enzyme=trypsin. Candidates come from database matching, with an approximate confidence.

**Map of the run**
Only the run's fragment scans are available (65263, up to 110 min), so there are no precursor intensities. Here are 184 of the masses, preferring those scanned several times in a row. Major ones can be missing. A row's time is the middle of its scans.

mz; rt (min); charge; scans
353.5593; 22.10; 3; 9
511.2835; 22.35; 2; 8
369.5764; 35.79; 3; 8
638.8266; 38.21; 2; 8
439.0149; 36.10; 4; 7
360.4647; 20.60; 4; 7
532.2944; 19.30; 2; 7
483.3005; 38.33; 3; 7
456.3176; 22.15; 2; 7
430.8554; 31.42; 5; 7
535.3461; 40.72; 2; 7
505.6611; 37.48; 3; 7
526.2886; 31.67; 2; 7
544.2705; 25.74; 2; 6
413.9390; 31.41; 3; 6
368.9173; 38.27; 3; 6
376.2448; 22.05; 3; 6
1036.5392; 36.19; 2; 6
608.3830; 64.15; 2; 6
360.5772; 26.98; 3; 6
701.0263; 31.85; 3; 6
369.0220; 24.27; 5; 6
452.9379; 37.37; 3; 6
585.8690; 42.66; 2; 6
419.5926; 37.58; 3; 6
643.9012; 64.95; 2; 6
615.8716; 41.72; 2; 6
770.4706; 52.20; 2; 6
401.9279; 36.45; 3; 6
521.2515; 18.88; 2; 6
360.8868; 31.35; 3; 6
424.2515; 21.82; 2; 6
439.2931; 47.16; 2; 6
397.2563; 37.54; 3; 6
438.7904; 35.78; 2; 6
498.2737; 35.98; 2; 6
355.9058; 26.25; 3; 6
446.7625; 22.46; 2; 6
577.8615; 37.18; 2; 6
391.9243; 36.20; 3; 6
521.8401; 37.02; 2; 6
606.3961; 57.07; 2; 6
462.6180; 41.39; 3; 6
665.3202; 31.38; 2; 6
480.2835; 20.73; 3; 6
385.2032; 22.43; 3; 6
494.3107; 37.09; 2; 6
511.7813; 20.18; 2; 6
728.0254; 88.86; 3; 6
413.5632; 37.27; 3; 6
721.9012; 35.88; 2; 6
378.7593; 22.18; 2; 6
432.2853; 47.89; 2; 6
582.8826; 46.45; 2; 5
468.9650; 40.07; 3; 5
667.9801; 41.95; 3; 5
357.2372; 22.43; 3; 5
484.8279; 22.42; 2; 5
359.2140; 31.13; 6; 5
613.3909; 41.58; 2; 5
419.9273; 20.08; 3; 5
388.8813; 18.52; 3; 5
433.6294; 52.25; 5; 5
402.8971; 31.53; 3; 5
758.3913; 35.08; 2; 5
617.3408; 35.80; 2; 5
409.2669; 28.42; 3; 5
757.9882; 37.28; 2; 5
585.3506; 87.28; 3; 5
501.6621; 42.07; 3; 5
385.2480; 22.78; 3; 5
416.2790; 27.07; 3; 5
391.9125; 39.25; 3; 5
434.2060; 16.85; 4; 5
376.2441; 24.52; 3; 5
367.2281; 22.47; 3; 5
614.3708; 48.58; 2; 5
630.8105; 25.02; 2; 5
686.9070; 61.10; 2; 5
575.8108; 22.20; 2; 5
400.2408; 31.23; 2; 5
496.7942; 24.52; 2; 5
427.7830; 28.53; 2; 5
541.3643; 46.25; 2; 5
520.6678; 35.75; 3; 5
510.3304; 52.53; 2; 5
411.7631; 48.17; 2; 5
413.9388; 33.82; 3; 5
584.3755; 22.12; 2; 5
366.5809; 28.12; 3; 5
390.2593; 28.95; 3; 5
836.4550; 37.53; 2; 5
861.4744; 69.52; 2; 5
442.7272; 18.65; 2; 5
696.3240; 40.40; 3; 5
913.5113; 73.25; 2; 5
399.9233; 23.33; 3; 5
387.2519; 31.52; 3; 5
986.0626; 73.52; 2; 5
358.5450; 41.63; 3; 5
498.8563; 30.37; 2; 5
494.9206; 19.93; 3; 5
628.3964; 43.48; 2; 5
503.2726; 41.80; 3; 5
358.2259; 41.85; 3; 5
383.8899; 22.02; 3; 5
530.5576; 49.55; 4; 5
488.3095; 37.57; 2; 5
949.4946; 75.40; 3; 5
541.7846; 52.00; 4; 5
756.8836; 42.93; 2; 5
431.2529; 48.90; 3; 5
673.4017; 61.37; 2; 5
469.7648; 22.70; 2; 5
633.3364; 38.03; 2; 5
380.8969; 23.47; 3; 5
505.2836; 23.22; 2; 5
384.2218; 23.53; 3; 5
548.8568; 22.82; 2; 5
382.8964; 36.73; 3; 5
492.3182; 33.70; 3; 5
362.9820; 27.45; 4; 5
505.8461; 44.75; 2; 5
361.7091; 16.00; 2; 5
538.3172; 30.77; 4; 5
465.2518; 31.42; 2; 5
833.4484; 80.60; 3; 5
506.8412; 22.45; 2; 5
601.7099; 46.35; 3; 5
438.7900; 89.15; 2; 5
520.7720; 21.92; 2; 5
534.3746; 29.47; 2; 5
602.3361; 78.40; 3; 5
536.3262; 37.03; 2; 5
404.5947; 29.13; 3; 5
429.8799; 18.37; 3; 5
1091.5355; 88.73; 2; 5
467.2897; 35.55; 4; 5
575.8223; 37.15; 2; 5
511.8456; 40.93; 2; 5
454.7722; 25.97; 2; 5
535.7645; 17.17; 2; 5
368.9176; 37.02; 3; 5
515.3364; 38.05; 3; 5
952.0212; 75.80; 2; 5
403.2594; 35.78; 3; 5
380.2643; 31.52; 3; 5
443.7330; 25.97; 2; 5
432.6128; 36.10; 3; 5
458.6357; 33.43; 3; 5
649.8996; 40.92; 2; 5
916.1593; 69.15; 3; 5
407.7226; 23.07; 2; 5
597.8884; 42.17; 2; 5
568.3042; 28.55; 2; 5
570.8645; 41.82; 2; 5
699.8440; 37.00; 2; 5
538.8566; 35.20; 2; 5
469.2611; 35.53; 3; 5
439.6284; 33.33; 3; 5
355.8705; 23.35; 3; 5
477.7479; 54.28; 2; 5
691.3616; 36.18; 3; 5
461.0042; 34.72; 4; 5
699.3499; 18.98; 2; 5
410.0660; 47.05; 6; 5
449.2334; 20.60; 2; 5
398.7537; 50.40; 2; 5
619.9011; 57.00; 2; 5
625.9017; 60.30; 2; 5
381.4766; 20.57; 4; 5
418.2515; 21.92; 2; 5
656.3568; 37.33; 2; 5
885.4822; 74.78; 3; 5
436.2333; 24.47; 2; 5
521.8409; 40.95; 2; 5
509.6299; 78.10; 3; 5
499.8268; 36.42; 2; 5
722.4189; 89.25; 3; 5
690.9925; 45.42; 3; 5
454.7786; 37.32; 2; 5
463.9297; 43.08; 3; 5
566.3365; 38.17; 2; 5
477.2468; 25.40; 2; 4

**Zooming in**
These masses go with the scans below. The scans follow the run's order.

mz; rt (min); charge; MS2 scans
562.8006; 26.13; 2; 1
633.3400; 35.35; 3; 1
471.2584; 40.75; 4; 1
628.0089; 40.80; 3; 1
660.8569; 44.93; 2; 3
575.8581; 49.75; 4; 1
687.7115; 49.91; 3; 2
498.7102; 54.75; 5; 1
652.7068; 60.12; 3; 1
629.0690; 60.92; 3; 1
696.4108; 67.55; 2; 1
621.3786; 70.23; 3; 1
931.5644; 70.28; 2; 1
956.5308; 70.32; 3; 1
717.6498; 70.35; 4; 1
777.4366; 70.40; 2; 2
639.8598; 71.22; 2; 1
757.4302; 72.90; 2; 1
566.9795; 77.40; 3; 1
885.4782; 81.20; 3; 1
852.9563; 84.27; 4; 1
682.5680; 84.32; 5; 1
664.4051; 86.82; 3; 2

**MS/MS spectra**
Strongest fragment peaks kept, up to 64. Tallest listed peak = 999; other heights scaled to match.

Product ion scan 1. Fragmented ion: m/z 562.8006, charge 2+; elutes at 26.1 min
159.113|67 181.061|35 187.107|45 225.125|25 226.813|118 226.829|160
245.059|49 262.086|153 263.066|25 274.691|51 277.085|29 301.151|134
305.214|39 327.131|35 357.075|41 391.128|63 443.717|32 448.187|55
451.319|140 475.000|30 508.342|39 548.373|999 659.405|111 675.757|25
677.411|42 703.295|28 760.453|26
Ions assigned:
451.32	y1 +K[TMTpro]
548.37	y2 +P
677.41	y3 +E
187.11	b2 +SV
301.15	b3 +N
448.19	b4 +M[Oxidation]
659.41	y3-H2O
760.45	y4-CH4SO
159.11	a2
262.09	int NM[Oxidation]
277.09	int M[Oxidation]E
391.13	int NM[Oxidation]E
305.21	intact tag
Interpretation: SVNM[Oxidation]EPK[TMTpro], 99%

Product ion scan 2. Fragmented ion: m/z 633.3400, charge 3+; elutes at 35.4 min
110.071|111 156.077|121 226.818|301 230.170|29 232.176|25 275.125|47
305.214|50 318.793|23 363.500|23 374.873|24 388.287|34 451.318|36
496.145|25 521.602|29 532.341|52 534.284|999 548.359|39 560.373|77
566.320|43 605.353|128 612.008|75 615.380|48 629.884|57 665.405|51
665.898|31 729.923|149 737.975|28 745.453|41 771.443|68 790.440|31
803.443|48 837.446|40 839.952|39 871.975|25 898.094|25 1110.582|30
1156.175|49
Ions assigned:
156.08	y1 +H
548.36	b5²⁺
629.88	b6²⁺ +Y
665.41	b7²⁺ +A
729.92	b8²⁺ +E
803.44	b9²⁺ +M[Oxidation]
871.98	b10²⁺ +H
275.13	y2-H2O
612.01	precursor-CH4SO³⁺
110.07	immonium H
305.21	intact tag
Interpretation: [TMTpro]-VK[TMTpro]GTTYAEM[Oxidation]HH, 99%

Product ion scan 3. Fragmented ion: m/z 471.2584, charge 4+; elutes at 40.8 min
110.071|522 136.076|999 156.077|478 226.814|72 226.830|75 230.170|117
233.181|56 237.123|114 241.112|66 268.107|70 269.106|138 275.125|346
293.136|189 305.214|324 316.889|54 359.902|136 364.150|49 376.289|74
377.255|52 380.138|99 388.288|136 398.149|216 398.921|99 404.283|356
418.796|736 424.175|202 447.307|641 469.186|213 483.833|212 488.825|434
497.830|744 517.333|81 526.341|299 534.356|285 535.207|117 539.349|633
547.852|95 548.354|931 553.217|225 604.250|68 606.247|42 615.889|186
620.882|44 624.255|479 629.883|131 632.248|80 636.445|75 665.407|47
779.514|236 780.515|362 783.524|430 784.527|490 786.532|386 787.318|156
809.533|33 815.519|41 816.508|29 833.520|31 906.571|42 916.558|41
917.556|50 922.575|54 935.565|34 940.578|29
Against scan 2, this peptide measures about 15.99 Da lighter. Shared peaks include scan 2's b5²⁺, b6²⁺, b7²⁺ and y1.
Ions assigned:
156.08	y1 +H
293.14	y2 +H
424.18	y3 +M
553.22	y4 +E
624.26	y5 +A
787.32	y6 +Y
404.28	b1 +[TMTpro]-V
418.80	b2²⁺ +K[TMTpro]
447.31	b3²⁺ +G
497.83	b4²⁺ +T
548.35	b5²⁺ +T
629.88	b6²⁺ +Y
665.41	b7²⁺ +A
275.13	y2-H2O
535.21	y4-H2O
268.11	y4-H2O²⁺
606.25	y5-H2O
488.83	b4-H2O²⁺
539.35	b5-H2O²⁺
620.88	b6-H2O²⁺
376.29	a1
241.11	int MH-CO
269.11	int MH
364.15	int YAE
380.14	int EMH-H2O
398.15	int EMH
469.19	int AEMH
110.07	immonium H
136.08	immonium Y
305.21	intact tag
Interpretation: [TMTpro]-VK[TMTpro]GTTYAEMHH, 99%

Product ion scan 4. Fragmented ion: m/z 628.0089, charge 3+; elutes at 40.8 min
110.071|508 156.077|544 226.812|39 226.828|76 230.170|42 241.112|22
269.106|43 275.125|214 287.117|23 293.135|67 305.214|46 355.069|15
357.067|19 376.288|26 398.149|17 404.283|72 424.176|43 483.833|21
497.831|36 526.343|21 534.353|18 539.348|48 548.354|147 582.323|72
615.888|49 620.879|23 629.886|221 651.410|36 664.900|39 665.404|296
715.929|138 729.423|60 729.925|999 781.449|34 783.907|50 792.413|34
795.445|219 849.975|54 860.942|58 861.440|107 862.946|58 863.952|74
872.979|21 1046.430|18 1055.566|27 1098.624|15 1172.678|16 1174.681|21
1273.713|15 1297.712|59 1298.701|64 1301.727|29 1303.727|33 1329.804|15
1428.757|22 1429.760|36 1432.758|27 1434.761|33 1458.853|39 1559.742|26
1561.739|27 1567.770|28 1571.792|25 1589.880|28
The same neutral mass as scan 3, in a different charge state and at about the same time. Shared peaks include that scan's b1, b4²⁺, b5²⁺, b6²⁺, b7²⁺, y1, y2 and y3.
Ions assigned:
156.08	y1 +H
293.14	y2 +H
424.18	y3 +M
1046.43	y9
404.28	b1 +[TMTpro]-V
497.83	b4²⁺ +K[TMTpro]GT
548.35	b5²⁺ +T
629.89	b6²⁺ +Y
1329.80	b7 +A
665.40	b7²⁺
1458.85	b8 +E
729.93	b8²⁺
1589.88	b9 +M
795.45	b9²⁺
275.13	y2-H2O
539.35	b5-H2O²⁺
620.88	b6-H2O²⁺
376.29	a1
241.11	int MH-CO
269.11	int MH
398.15	int EMH
110.07	immonium H
305.21	intact tag
Interpretation: [TMTpro]-VK[TMTpro]GTTYAEMHH, 99%

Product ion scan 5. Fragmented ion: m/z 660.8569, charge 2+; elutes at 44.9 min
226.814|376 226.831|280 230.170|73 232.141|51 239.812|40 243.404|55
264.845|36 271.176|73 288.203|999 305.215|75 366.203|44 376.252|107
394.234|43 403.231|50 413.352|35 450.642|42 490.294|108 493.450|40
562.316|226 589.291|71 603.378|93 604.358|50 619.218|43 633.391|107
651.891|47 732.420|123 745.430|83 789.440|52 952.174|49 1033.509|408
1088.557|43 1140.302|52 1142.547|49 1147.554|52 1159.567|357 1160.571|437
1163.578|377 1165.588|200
Ions assigned:
288.20	y2 +IR
403.23	y3 +D
589.29	y5 +GE
376.25	b1 +[TMTpro]-A
490.29	b2 +N
603.38	b3 +L
732.42	b4 +E
789.44	b5 +G
1033.51	b7 +ED
271.18	y2-NH3
305.22	intact tag
Interpretation: [TMTpro]-ANLEGEDIR, 99%

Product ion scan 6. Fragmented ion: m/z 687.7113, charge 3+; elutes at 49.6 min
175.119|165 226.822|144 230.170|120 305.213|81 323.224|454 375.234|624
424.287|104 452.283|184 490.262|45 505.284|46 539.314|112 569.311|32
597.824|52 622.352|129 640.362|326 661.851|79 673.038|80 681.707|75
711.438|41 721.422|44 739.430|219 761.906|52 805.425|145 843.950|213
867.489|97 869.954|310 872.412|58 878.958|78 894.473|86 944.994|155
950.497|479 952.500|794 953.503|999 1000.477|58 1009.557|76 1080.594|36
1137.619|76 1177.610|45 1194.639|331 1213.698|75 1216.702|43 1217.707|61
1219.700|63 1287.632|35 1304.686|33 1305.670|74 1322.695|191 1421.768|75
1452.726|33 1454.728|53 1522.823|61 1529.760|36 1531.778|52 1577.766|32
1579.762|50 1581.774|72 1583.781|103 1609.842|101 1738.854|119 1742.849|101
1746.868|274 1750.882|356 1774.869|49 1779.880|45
Ions assigned:
1421.77	y6
1522.82	y7 +T
761.91	y7²⁺
1609.84	y8 +S
805.43	y8²⁺
452.28	b1 +[TMTpro]-F
539.31	b2 +S
640.36	b3 +T
1219.70	b5 +M[Oxidation]K[TMTpro]
622.35	b3-H2O
424.29	a1
681.71	precursor-H2O³⁺
305.21	intact tag
Interpretation: [TMTpro]-FSTM[Oxidation]K[TMTpro]DM[Oxidation]EK[TMTpro], 95%

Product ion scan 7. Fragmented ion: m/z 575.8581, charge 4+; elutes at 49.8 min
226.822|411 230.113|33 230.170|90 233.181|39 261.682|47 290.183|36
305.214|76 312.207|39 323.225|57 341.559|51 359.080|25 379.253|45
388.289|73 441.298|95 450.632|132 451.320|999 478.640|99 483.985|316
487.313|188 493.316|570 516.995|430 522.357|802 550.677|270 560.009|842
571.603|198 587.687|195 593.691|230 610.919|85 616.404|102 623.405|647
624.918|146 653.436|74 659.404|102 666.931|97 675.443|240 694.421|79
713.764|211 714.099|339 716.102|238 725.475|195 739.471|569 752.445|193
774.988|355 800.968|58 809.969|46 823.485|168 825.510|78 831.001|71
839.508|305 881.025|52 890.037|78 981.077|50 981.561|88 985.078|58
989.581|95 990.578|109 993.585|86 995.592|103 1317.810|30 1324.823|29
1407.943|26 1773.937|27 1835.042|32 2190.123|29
Ions assigned:
451.32	y1 +K[TMTpro]
522.36	y2 +A
261.68	y2²⁺
623.41	y3 +T
312.21	y3²⁺
752.45	y4 +E
823.49	y5 +A
341.56	b3³⁺ +[TMTpro]-RK[TMTpro]E
379.25	b4³⁺ +L
624.92	b5²⁺ +I
675.44	b6²⁺ +T
450.63	b6³⁺
739.47	b7²⁺ +Q
493.32	b7³⁺
774.99	b8²⁺ +A
517.00	b8³⁺
839.51	b9²⁺ +E
560.01	b9³⁺
890.04	b10²⁺ +T
593.69	b10³⁺
616.40	b5-NH3²⁺
666.93	b6-NH3²⁺
831.00	b9-NH3²⁺
881.03	b10-H2O²⁺
571.60	precursor-NH3⁴⁺
230.11	int TQ
305.21	intact tag
Interpretation: [TMTpro]-RK[TMTpro]ELITQAETAK[TMTpro], 99%

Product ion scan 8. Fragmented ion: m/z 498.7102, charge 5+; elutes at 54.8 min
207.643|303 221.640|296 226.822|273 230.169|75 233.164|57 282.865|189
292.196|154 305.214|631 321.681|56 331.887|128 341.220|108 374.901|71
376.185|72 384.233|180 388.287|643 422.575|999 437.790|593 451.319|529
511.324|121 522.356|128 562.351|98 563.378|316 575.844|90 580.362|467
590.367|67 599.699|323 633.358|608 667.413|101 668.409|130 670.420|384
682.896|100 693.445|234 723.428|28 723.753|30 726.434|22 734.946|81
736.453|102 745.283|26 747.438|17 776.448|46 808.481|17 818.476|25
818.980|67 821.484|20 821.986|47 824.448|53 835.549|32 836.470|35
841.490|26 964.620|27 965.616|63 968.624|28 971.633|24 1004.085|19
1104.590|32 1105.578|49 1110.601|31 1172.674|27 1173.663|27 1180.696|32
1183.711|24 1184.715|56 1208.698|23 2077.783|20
Ions assigned:
451.32	y1 +K[TMTpro]
580.36	y2 +E
693.45	y3 +I
563.38	y4²⁺ +K[TMTpro]
670.42	y6²⁺ +DV
734.95	y7²⁺ +E
808.48	y8²⁺ +F
221.64	b1²⁺ +[TMTpro]-H
437.79	b2²⁺ +K[TMTpro]
292.20	b2³⁺
511.32	b3²⁺ +F
341.22	b3³⁺
575.84	b4²⁺ +E
384.23	b4³⁺
633.36	b5²⁺ +D
422.58	b5³⁺
682.90	b6²⁺ +V
599.70	b7³⁺ +K[TMTpro]
562.35	y2-H2O
726.43	y7-NH3²⁺
776.45	int EDVK[TMTpro]
824.45	int K[TMTpro]FED
305.21	intact tag
Interpretation: [TMTpro]-HK[TMTpro]FEDVK[TMTpro]IEK[TMTpro], 99%

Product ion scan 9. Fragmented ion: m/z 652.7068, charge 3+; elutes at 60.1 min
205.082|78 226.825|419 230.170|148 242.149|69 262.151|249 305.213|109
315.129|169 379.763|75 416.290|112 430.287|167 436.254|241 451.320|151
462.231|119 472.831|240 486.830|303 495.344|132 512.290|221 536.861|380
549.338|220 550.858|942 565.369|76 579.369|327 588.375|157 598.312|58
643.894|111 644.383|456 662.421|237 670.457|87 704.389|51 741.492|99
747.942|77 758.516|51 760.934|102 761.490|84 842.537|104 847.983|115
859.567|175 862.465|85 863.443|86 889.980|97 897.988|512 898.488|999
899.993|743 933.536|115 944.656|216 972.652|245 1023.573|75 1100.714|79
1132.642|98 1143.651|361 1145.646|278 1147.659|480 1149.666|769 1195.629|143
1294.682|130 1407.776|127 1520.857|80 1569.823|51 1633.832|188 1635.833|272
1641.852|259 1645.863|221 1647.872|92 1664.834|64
Ions assigned:
262.15	y2 +SR
462.23	y4 +AE
1023.57	y6 +K[TMTpro]E
512.29	y6²⁺
1195.63	y8 +GD
598.31	y8²⁺
1294.68	y9 +V
1407.78	y10 +I
704.39	y10²⁺
1520.86	y11 +I
760.93	y11²⁺
436.25	b1 +[TMTpro]-M
549.34	b2 +I
662.42	b3 +I
761.49	b4 +V
933.54	b6 +GD
747.94	b8²⁺ +K[TMTpro]E
847.98	b10²⁺ +AE
305.21	intact tag
Interpretation: [TMTpro]-MIIVGDK[TMTpro]EAESR, 99%

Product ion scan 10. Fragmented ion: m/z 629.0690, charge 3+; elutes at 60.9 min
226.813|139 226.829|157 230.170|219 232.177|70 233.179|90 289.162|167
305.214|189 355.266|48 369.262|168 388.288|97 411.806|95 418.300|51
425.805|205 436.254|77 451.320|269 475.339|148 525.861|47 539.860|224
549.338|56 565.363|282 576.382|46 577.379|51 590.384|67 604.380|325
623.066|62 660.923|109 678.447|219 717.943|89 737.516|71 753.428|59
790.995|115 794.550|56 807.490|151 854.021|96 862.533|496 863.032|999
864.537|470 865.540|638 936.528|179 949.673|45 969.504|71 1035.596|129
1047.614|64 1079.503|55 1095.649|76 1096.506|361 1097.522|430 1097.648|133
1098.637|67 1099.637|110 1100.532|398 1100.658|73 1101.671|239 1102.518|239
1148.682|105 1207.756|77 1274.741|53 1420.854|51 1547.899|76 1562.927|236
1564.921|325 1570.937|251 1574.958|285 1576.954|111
Ions assigned:
451.32	y1 +K[TMTpro]
565.36	y2 +N
678.45	y3 +L
807.49	y4 +E
936.53	y5 +E
1035.60	y6 +V
1148.68	y7 +I
737.52	b1 +[TMTpro]-K[TMTpro]
369.26	b1²⁺
425.81	b2²⁺ +I
949.67	b3 +V
475.34	b3²⁺
539.86	b4²⁺ +E
1207.76	b5 +E
604.38	b5²⁺
660.92	b6²⁺ +L
717.94	b7²⁺ +N
623.07	precursor-H2O³⁺
305.21	intact tag
Interpretation: [TMTpro]-K[TMTpro]IVEELNK[TMTpro], 99%

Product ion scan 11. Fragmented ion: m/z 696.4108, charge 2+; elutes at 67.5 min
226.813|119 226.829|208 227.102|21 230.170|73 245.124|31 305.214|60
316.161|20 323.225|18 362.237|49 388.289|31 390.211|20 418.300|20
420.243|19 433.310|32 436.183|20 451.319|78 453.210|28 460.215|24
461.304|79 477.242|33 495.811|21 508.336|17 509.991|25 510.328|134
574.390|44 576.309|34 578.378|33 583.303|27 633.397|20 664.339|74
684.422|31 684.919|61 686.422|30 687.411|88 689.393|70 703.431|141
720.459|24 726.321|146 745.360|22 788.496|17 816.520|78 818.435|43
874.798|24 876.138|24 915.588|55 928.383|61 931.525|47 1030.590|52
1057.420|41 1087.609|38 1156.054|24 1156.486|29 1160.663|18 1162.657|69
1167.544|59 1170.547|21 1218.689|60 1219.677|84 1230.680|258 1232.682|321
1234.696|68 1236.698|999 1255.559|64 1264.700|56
Ions assigned:
390.21	y4
477.24	y5 +S
576.31	y6 +V
689.39	y7 +I
818.44	y8 +E
931.53	y9 +I
1030.59	y10 +V
362.24	b1 +[TMTpro]-G
461.30	b2 +V
574.39	b3 +I
703.43	b4 +E
816.52	b5 +I
915.59	b6 +V
245.12	y2-NH3
316.16	y3-NH3
460.22	y5-NH3
433.31	a2
687.41	precursor-H2O²⁺
305.21	intact tag
Interpretation: [TMTpro]-GVIEIVSGASR, 99%

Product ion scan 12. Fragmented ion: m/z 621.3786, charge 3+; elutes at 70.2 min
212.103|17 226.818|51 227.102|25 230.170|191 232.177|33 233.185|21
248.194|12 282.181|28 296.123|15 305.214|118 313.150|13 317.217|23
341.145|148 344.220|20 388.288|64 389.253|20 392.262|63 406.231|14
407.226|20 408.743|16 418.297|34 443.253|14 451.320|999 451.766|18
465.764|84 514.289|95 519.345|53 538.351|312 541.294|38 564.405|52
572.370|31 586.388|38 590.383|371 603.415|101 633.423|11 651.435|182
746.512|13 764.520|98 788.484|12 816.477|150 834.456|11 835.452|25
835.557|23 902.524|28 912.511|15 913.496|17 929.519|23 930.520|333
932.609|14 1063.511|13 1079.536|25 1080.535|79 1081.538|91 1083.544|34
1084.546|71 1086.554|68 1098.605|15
Ions assigned:
451.32	y1 +K[TMTpro]
538.35	y2 +S
651.44	y3 +L
764.52	y4 +L
835.56	y5 +A
932.61	y6 +P
418.30	b1 +[TMTpro]-L
519.35	b2 +T
590.38	b3 +A
816.48	b5 +PE
930.52	b6 +N
1098.61	b8 +PA
633.42	y3-H2O
317.22	y3-H2O²⁺
746.51	y4-H2O
572.37	b3-H2O
912.51	b6-H2O
913.50	b6-NH3
788.48	a5
902.52	a6
212.10	int NP
227.10	int PE
282.18	int PAL
341.15	int PEN
305.21	intact tag
Interpretation: [TMTpro]-LTAPENPALLSK[TMTpro], 99%

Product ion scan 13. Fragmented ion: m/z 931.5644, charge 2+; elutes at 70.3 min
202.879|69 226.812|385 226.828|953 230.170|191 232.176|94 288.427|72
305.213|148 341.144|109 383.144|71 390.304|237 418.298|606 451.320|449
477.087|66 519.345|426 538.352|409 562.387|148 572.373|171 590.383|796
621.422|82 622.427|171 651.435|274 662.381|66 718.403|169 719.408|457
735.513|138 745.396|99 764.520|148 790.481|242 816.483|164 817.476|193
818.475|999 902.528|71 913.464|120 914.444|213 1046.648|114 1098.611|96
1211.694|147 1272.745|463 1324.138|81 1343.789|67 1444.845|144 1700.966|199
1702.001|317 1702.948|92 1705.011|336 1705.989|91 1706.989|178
The same neutral mass as scan 12, at another charge and at about the same time. Recurring here: that scan's b2, b3, b5, b8, y1, y2, y3 and y4.
Ions assigned:
451.32	y1 +K[TMTpro]
538.35	y2 +S
651.44	y3 +L
764.52	y4 +L
1046.65	y7 +NPA
1272.75	y9 +PE
1343.79	y10 +A
1444.85	y11 +T
418.30	b1 +[TMTpro]-L
519.35	b2 +T
590.38	b3 +A
816.48	b5 +PE
1098.61	b8 +NPA
1211.69	b9 +L
572.37	b3-H2O
390.30	a1
562.39	a3
341.14	int PEN
305.21	intact tag
Interpretation: [TMTpro]-LTAPENPALLSK[TMTpro], 99%

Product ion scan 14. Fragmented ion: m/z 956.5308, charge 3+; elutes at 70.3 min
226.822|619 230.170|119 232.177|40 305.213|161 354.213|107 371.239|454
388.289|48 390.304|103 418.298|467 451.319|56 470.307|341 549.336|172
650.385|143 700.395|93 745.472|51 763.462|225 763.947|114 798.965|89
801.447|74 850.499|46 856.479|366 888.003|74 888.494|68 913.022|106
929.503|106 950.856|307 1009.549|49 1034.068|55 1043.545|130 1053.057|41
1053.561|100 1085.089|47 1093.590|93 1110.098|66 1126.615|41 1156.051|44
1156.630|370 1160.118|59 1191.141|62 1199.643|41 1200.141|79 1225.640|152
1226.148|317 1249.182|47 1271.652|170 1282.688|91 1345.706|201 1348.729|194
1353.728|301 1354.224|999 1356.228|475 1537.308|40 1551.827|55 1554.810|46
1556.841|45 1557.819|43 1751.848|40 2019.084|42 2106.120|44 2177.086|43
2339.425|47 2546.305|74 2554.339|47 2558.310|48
Ions assigned:
371.24	y3 +PVR
470.31	y4 +V
700.40	y6 +TE
801.45	y7 +T
929.50	y8 +Q
1043.55	y9 +N
1156.63	y10 +I
1271.65	y11 +D
888.00	y13²⁺ +K[TMTpro]A
1009.55	y15²⁺ +NE
1053.06	y16²⁺ +S
1160.12	y18²⁺ +TL
1225.64	y19²⁺ +M
418.30	b1 +[TMTpro]-I
549.34	b2 +M
650.39	b3 +T
763.46	b4 +L
850.50	b5 +S
1093.59	b7 +NE
798.97	b9²⁺ +K[TMTpro]A
856.48	b10²⁺ +D
913.02	b11²⁺ +I
1034.07	b13²⁺ +NQ
1199.64	b16²⁺ +TTE
1249.18	b17²⁺ +V
354.21	y3-NH3
1126.62	b15-NH3²⁺
1191.14	b16-NH3²⁺
390.30	a1
950.86	precursor-NH3³⁺
305.21	intact tag
1053.56	y16²⁺ iso1
1200.14	b16²⁺ iso1
1226.15	y19²⁺ iso1
Interpretation: [TMTpro]-IMTLSNEK[TMTpro]ADINQTTEVPVR, 99%

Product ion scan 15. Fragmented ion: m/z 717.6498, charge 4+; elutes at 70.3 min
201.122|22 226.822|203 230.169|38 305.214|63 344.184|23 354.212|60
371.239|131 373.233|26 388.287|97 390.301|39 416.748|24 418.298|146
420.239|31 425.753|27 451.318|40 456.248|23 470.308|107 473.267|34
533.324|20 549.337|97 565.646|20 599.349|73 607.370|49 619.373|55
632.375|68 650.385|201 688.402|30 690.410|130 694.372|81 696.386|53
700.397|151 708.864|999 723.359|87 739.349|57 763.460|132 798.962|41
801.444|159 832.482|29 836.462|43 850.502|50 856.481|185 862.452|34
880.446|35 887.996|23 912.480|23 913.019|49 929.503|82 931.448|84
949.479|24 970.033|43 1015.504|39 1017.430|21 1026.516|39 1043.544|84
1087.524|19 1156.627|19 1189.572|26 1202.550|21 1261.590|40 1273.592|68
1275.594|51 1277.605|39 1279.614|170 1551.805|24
Same neutral mass as scan 14, in a different charge state and at about the same time. Shared peaks include that scan's y3, y4, y6, y7, y8, y9, y10 and y13²⁺.
Ions assigned:
371.24	y3 +PVR
470.31	y4 +V
599.35	y5 +E
700.40	y6 +T
801.44	y7 +T
929.50	y8 +Q
1043.54	y9 +N
1156.63	y10 +I
888.00	y13²⁺ +K[TMTpro]AD
418.30	b1 +[TMTpro]-I
549.34	b2 +M
650.39	b3 +T
763.46	b4 +L
850.50	b5 +S
798.96	b9²⁺
856.48	b10²⁺ +D
913.02	b11²⁺ +I
970.03	b12²⁺ +N
354.21	y3-NH3
912.48	y8-NH3
456.25	y8-H2O²⁺
1026.52	y9-NH3
632.38	b3-H2O
832.48	b5-H2O
390.30	a1
201.12	int LS
619.37	int K[TMTpro]AD
305.21	intact tag
Interpretation: [TMTpro]-IMTLSNEK[TMTpro]ADINQTTEVPVR, 99%

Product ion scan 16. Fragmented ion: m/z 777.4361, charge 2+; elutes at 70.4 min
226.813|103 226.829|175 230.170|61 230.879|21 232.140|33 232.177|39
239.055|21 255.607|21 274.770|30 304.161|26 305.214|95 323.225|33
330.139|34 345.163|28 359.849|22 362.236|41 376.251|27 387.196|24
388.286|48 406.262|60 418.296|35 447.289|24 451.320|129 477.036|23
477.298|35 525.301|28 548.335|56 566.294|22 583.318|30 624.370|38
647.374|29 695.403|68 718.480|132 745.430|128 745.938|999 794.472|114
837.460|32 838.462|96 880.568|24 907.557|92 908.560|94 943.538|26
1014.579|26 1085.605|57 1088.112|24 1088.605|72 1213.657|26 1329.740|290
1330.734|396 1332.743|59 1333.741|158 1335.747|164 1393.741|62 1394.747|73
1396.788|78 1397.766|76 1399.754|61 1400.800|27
Ions assigned:
304.16	y2 +ER
406.26	b1 +[TMTpro]-T
477.30	b2 +A
548.34	b3 +A
695.40	b4 +F
794.47	b5 +V
907.56	b6 +I
387.20	y3-CH4SO
583.32	y5-CH4SO
566.29	y10-NH3²⁺
305.21	intact tag
908.56	b6 iso1
Interpretation: [TMTpro]-TAAFVIPVM[Oxidation]ER, 90%

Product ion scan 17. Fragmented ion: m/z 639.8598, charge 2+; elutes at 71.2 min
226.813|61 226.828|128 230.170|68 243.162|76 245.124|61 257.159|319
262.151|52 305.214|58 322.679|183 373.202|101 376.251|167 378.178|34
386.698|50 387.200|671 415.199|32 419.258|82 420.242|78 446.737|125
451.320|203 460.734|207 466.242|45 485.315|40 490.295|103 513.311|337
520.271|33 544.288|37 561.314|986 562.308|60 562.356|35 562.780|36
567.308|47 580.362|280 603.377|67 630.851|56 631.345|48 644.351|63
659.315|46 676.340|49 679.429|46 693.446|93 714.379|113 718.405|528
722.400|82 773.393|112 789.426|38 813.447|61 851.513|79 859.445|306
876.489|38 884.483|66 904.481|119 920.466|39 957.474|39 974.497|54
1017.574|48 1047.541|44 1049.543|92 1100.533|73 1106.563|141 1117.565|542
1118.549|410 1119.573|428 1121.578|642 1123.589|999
Ions assigned:
262.15	y2 +SR
561.31	y4 +WL
676.34	y5 +D
789.43	y6 +I
419.26	b1 +[TMTpro]-N
490.30	b2 +A
603.38	b3 +I
718.41	b4 +D
904.48	b5 +W
1017.57	b6 +L
245.12	y2-NH3
544.29	y4-NH3
659.32	y5-NH3
876.49	a5
630.85	precursor-H2O²⁺
631.35	precursor-NH3²⁺
387.20	int WLS
415.20	int IDW
305.21	intact tag
Interpretation: [TMTpro]-NAIDWLSR, 99%
Likely co-fragmented peptide: [TMTpro]-AHMEFFGTIEK[TMTpro] [z=3] - y1 451.32, b2 513.31, y2 580.36, b3 644.35, y3 693.45, b4 773.39, y5 851.51, b5 920.47

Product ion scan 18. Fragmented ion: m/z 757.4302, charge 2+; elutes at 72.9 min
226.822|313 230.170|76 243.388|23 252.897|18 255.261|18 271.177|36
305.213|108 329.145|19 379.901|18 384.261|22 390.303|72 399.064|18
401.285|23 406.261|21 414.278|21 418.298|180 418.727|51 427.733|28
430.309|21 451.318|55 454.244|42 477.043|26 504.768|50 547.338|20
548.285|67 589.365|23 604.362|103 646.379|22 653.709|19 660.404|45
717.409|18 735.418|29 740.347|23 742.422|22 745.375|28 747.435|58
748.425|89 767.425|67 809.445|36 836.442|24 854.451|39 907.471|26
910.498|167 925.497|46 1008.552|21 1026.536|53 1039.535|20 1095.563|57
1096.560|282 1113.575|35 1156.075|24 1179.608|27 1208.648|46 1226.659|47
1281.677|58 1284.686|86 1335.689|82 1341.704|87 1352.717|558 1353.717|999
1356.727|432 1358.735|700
Ions assigned:
401.29	y3 +LLR
589.37	y5 +TS
660.40	y6 +A
747.44	y7 +S
910.50	y8 +Y
1039.54	y9 +E
1096.56	y10 +G
418.30	b1 +[TMTpro]-L
604.36	b3 +GE
767.43	b4 +Y
854.45	b5 +S
925.50	b6 +A
1026.54	b7 +T
1113.58	b8 +S
1226.66	b9 +L
271.18	y2-NH3
384.26	y3-NH3
836.44	b5-H2O
1095.56	b8-H2O
1208.65	b9-H2O
390.30	a1
748.43	precursor-H2O²⁺
305.21	intact tag
Interpretation: [TMTpro]-LGEYSATSLLR, 99%

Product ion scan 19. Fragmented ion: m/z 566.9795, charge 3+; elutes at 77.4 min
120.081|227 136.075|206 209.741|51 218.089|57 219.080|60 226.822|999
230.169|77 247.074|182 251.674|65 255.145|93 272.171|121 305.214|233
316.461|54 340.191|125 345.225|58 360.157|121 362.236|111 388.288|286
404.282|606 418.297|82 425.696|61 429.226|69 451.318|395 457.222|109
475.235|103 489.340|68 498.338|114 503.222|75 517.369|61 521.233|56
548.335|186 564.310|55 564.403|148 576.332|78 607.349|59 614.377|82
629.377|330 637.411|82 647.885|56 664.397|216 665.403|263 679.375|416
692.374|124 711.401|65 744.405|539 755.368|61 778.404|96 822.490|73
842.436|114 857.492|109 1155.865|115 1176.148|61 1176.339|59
Ions assigned:
272.17	y2 +PR
498.34	y4 +LI
629.38	y5 +M
744.41	y6 +D
857.49	y7 +I
247.07	b2 +MD
679.38	b3 +K[TMTpro]
340.19	b3²⁺
842.44	b4 +Y
255.15	y2-NH3
219.08	a2
360.16	int IDM
711.40	int DK[TMTpro]Y
136.08	immonium Y
305.21	intact tag
Interpretation: MDK[TMTpro]YIDMLIPR, 99%

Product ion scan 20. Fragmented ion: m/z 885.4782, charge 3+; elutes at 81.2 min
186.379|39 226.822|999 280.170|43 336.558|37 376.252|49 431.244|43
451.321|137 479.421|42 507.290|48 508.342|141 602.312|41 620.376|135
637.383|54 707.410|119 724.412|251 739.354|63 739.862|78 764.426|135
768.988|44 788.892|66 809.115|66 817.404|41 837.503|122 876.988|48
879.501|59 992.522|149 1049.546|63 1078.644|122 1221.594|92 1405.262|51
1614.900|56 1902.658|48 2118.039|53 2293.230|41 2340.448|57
Ions assigned:
451.32	y1 +K[TMTpro]
508.34	y2 +G
637.38	y3 +E
724.41	y4 +S
837.50	y5 +I
1078.64	y8 +GAL
376.25	b1 +[TMTpro]-A
507.29	b2 +M
620.38	b3 +L
707.41	b4 +S
764.43	b5 +G
992.52	b7 +PM
1049.55	b8 +G
1221.59	b10 +GD
Interpretation: [TMTpro]-AMLSGPMGGDQQVGALISEGK[TMTpro], 99%

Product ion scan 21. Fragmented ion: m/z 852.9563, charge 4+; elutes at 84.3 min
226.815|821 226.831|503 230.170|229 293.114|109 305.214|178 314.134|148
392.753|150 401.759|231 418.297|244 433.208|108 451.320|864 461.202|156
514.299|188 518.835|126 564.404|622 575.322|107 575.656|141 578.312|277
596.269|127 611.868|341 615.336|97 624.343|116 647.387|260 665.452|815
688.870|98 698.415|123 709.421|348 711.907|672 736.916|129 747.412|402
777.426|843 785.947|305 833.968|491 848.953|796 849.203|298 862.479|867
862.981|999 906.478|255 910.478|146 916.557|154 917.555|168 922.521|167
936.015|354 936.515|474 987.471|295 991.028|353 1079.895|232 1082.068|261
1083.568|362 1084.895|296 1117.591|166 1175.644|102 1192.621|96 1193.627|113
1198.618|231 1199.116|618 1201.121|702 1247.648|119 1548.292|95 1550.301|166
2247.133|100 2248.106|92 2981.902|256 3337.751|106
Ions assigned:
451.32	y1 +K[TMTpro]
564.40	y2 +I
665.45	y3 +T
401.76	y4²⁺ +H
916.56	y5 +N
1175.64	y7 +MQ
418.30	b1 +[TMTpro]-I
518.84	b4²⁺ +K[TMTpro]GE
611.87	b6²⁺ +GE
647.39	b7²⁺ +A
711.91	b8²⁺ +E
777.43	b9²⁺ +M
833.97	b10²⁺ +L
862.48	b11²⁺ +G
936.02	b12²⁺ +F
1082.07	b14²⁺ +YE
1117.59	b15²⁺ +A
392.75	y4-H2O²⁺
514.30	y6-NH3²⁺
615.34	y8-NH3²⁺
305.21	intact tag
862.98	b11²⁺ iso1
917.56	y5 iso1
936.52	b12²⁺ iso1
Interpretation: [TMTpro]-IK[TMTpro]GEGEAEMLGFYEAMQNHTIK[TMTpro], 99%

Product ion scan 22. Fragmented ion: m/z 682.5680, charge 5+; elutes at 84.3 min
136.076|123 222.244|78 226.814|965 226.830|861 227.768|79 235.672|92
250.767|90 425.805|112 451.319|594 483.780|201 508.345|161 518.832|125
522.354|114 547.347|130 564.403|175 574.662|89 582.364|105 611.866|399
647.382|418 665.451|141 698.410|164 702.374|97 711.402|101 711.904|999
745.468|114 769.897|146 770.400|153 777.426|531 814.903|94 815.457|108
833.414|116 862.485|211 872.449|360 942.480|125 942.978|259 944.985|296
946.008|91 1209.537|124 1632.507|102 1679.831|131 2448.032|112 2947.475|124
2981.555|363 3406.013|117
Same neutral mass as scan 21, at another charge and at about the same time. The peaks in common include that scan's b6²⁺, b7²⁺, b8²⁺, b9²⁺, b11²⁺, y1, y2 and y3.
Ions assigned:
451.32	y1 +K[TMTpro]
564.40	y2 +I
665.45	y3 +T
769.90	y10²⁺
425.81	b2²⁺ +[TMTpro]-IK[TMTpro]
518.83	b4²⁺ +GE
547.35	b5²⁺ +G
611.87	b6²⁺ +E
647.38	b7²⁺ +A
711.90	b8²⁺ +E
777.43	b9²⁺ +M
862.49	b11²⁺ +LG
136.08	immonium Y
770.40	y10²⁺ iso1
Interpretation: [TMTpro]-IK[TMTpro]GEGEAEMLGFYEAMQNHTIK[TMTpro], 99%

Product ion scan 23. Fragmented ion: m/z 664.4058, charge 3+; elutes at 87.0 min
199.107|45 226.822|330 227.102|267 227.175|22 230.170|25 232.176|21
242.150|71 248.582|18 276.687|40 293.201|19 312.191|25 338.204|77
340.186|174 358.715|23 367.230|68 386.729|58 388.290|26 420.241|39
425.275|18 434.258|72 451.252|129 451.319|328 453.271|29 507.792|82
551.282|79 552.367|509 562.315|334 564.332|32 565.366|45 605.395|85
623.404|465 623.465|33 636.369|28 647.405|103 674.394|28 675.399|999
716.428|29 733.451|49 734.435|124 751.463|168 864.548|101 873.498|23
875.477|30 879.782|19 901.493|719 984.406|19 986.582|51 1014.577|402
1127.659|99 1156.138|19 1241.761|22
Ions assigned:
451.32	y1 +K[TMTpro]
552.37	y2 +T
276.69	y2²⁺
623.40	y3 +A
751.46	y4 +Q
864.55	y5 +L
434.26	b1 +[TMTpro]-E
562.32	b2 +Q
675.40	b3 +L
901.49	b5 +PE
1014.58	b6 +L
1127.66	b7 +I
605.40	y3-H2O
733.45	y4-H2O
734.44	y4-NH3
367.23	y4-H2O²⁺
647.41	a3
873.50	a5
986.58	a6
199.11	int PE-CO
227.10	int PE
227.18	int LI
242.15	int QL
340.19	int LPE
453.27	int LPEL
Interpretation: [TMTpro]-EQLPELILQATK[TMTpro], 99%

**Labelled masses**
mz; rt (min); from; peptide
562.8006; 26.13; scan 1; SVNM[Oxidation]EPK[TMTpro]
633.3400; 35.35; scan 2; [TMTpro]-VK[TMTpro]GTTYAEM[Oxidation]HH
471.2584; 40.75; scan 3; [TMTpro]-VK[TMTpro]GTTYAEMHH
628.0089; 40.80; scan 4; [TMTpro]-VK[TMTpro]GTTYAEMHH
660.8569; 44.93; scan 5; [TMTpro]-ANLEGEDIR
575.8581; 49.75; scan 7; [TMTpro]-RK[TMTpro]ELITQAETAK[TMTpro]
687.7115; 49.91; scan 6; [TMTpro]-FSTM[Oxidation]K[TMTpro]DM[Oxidation]EK[TMTpro]
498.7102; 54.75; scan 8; [TMTpro]-HK[TMTpro]FEDVK[TMTpro]IEK[TMTpro]
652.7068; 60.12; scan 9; [TMTpro]-MIIVGDK[TMTpro]EAESR
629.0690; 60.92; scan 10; [TMTpro]-K[TMTpro]IVEELNK[TMTpro]
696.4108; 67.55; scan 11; [TMTpro]-GVIEIVSGASR
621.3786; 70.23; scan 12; [TMTpro]-LTAPENPALLSK[TMTpro]
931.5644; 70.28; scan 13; [TMTpro]-LTAPENPALLSK[TMTpro]
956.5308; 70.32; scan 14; [TMTpro]-IMTLSNEK[TMTpro]ADINQTTEVPVR
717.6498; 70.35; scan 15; [TMTpro]-IMTLSNEK[TMTpro]ADINQTTEVPVR
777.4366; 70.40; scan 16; [TMTpro]-TAAFVIPVM[Oxidation]ER
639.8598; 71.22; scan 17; [TMTpro]-NAIDWLSR
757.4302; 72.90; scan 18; [TMTpro]-LGEYSATSLLR
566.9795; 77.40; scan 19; MDK[TMTpro]YIDMLIPR
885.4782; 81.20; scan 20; [TMTpro]-AMLSGPMGGDQQVGALISEGK[TMTpro]
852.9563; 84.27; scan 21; [TMTpro]-IK[TMTpro]GEGEAEMLGFYEAMQNHTIK[TMTpro]
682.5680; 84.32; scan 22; [TMTpro]-IK[TMTpro]GEGEAEMLGFYEAMQNHTIK[TMTpro]
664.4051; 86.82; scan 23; [TMTpro]-EQLPELILQATK[TMTpro]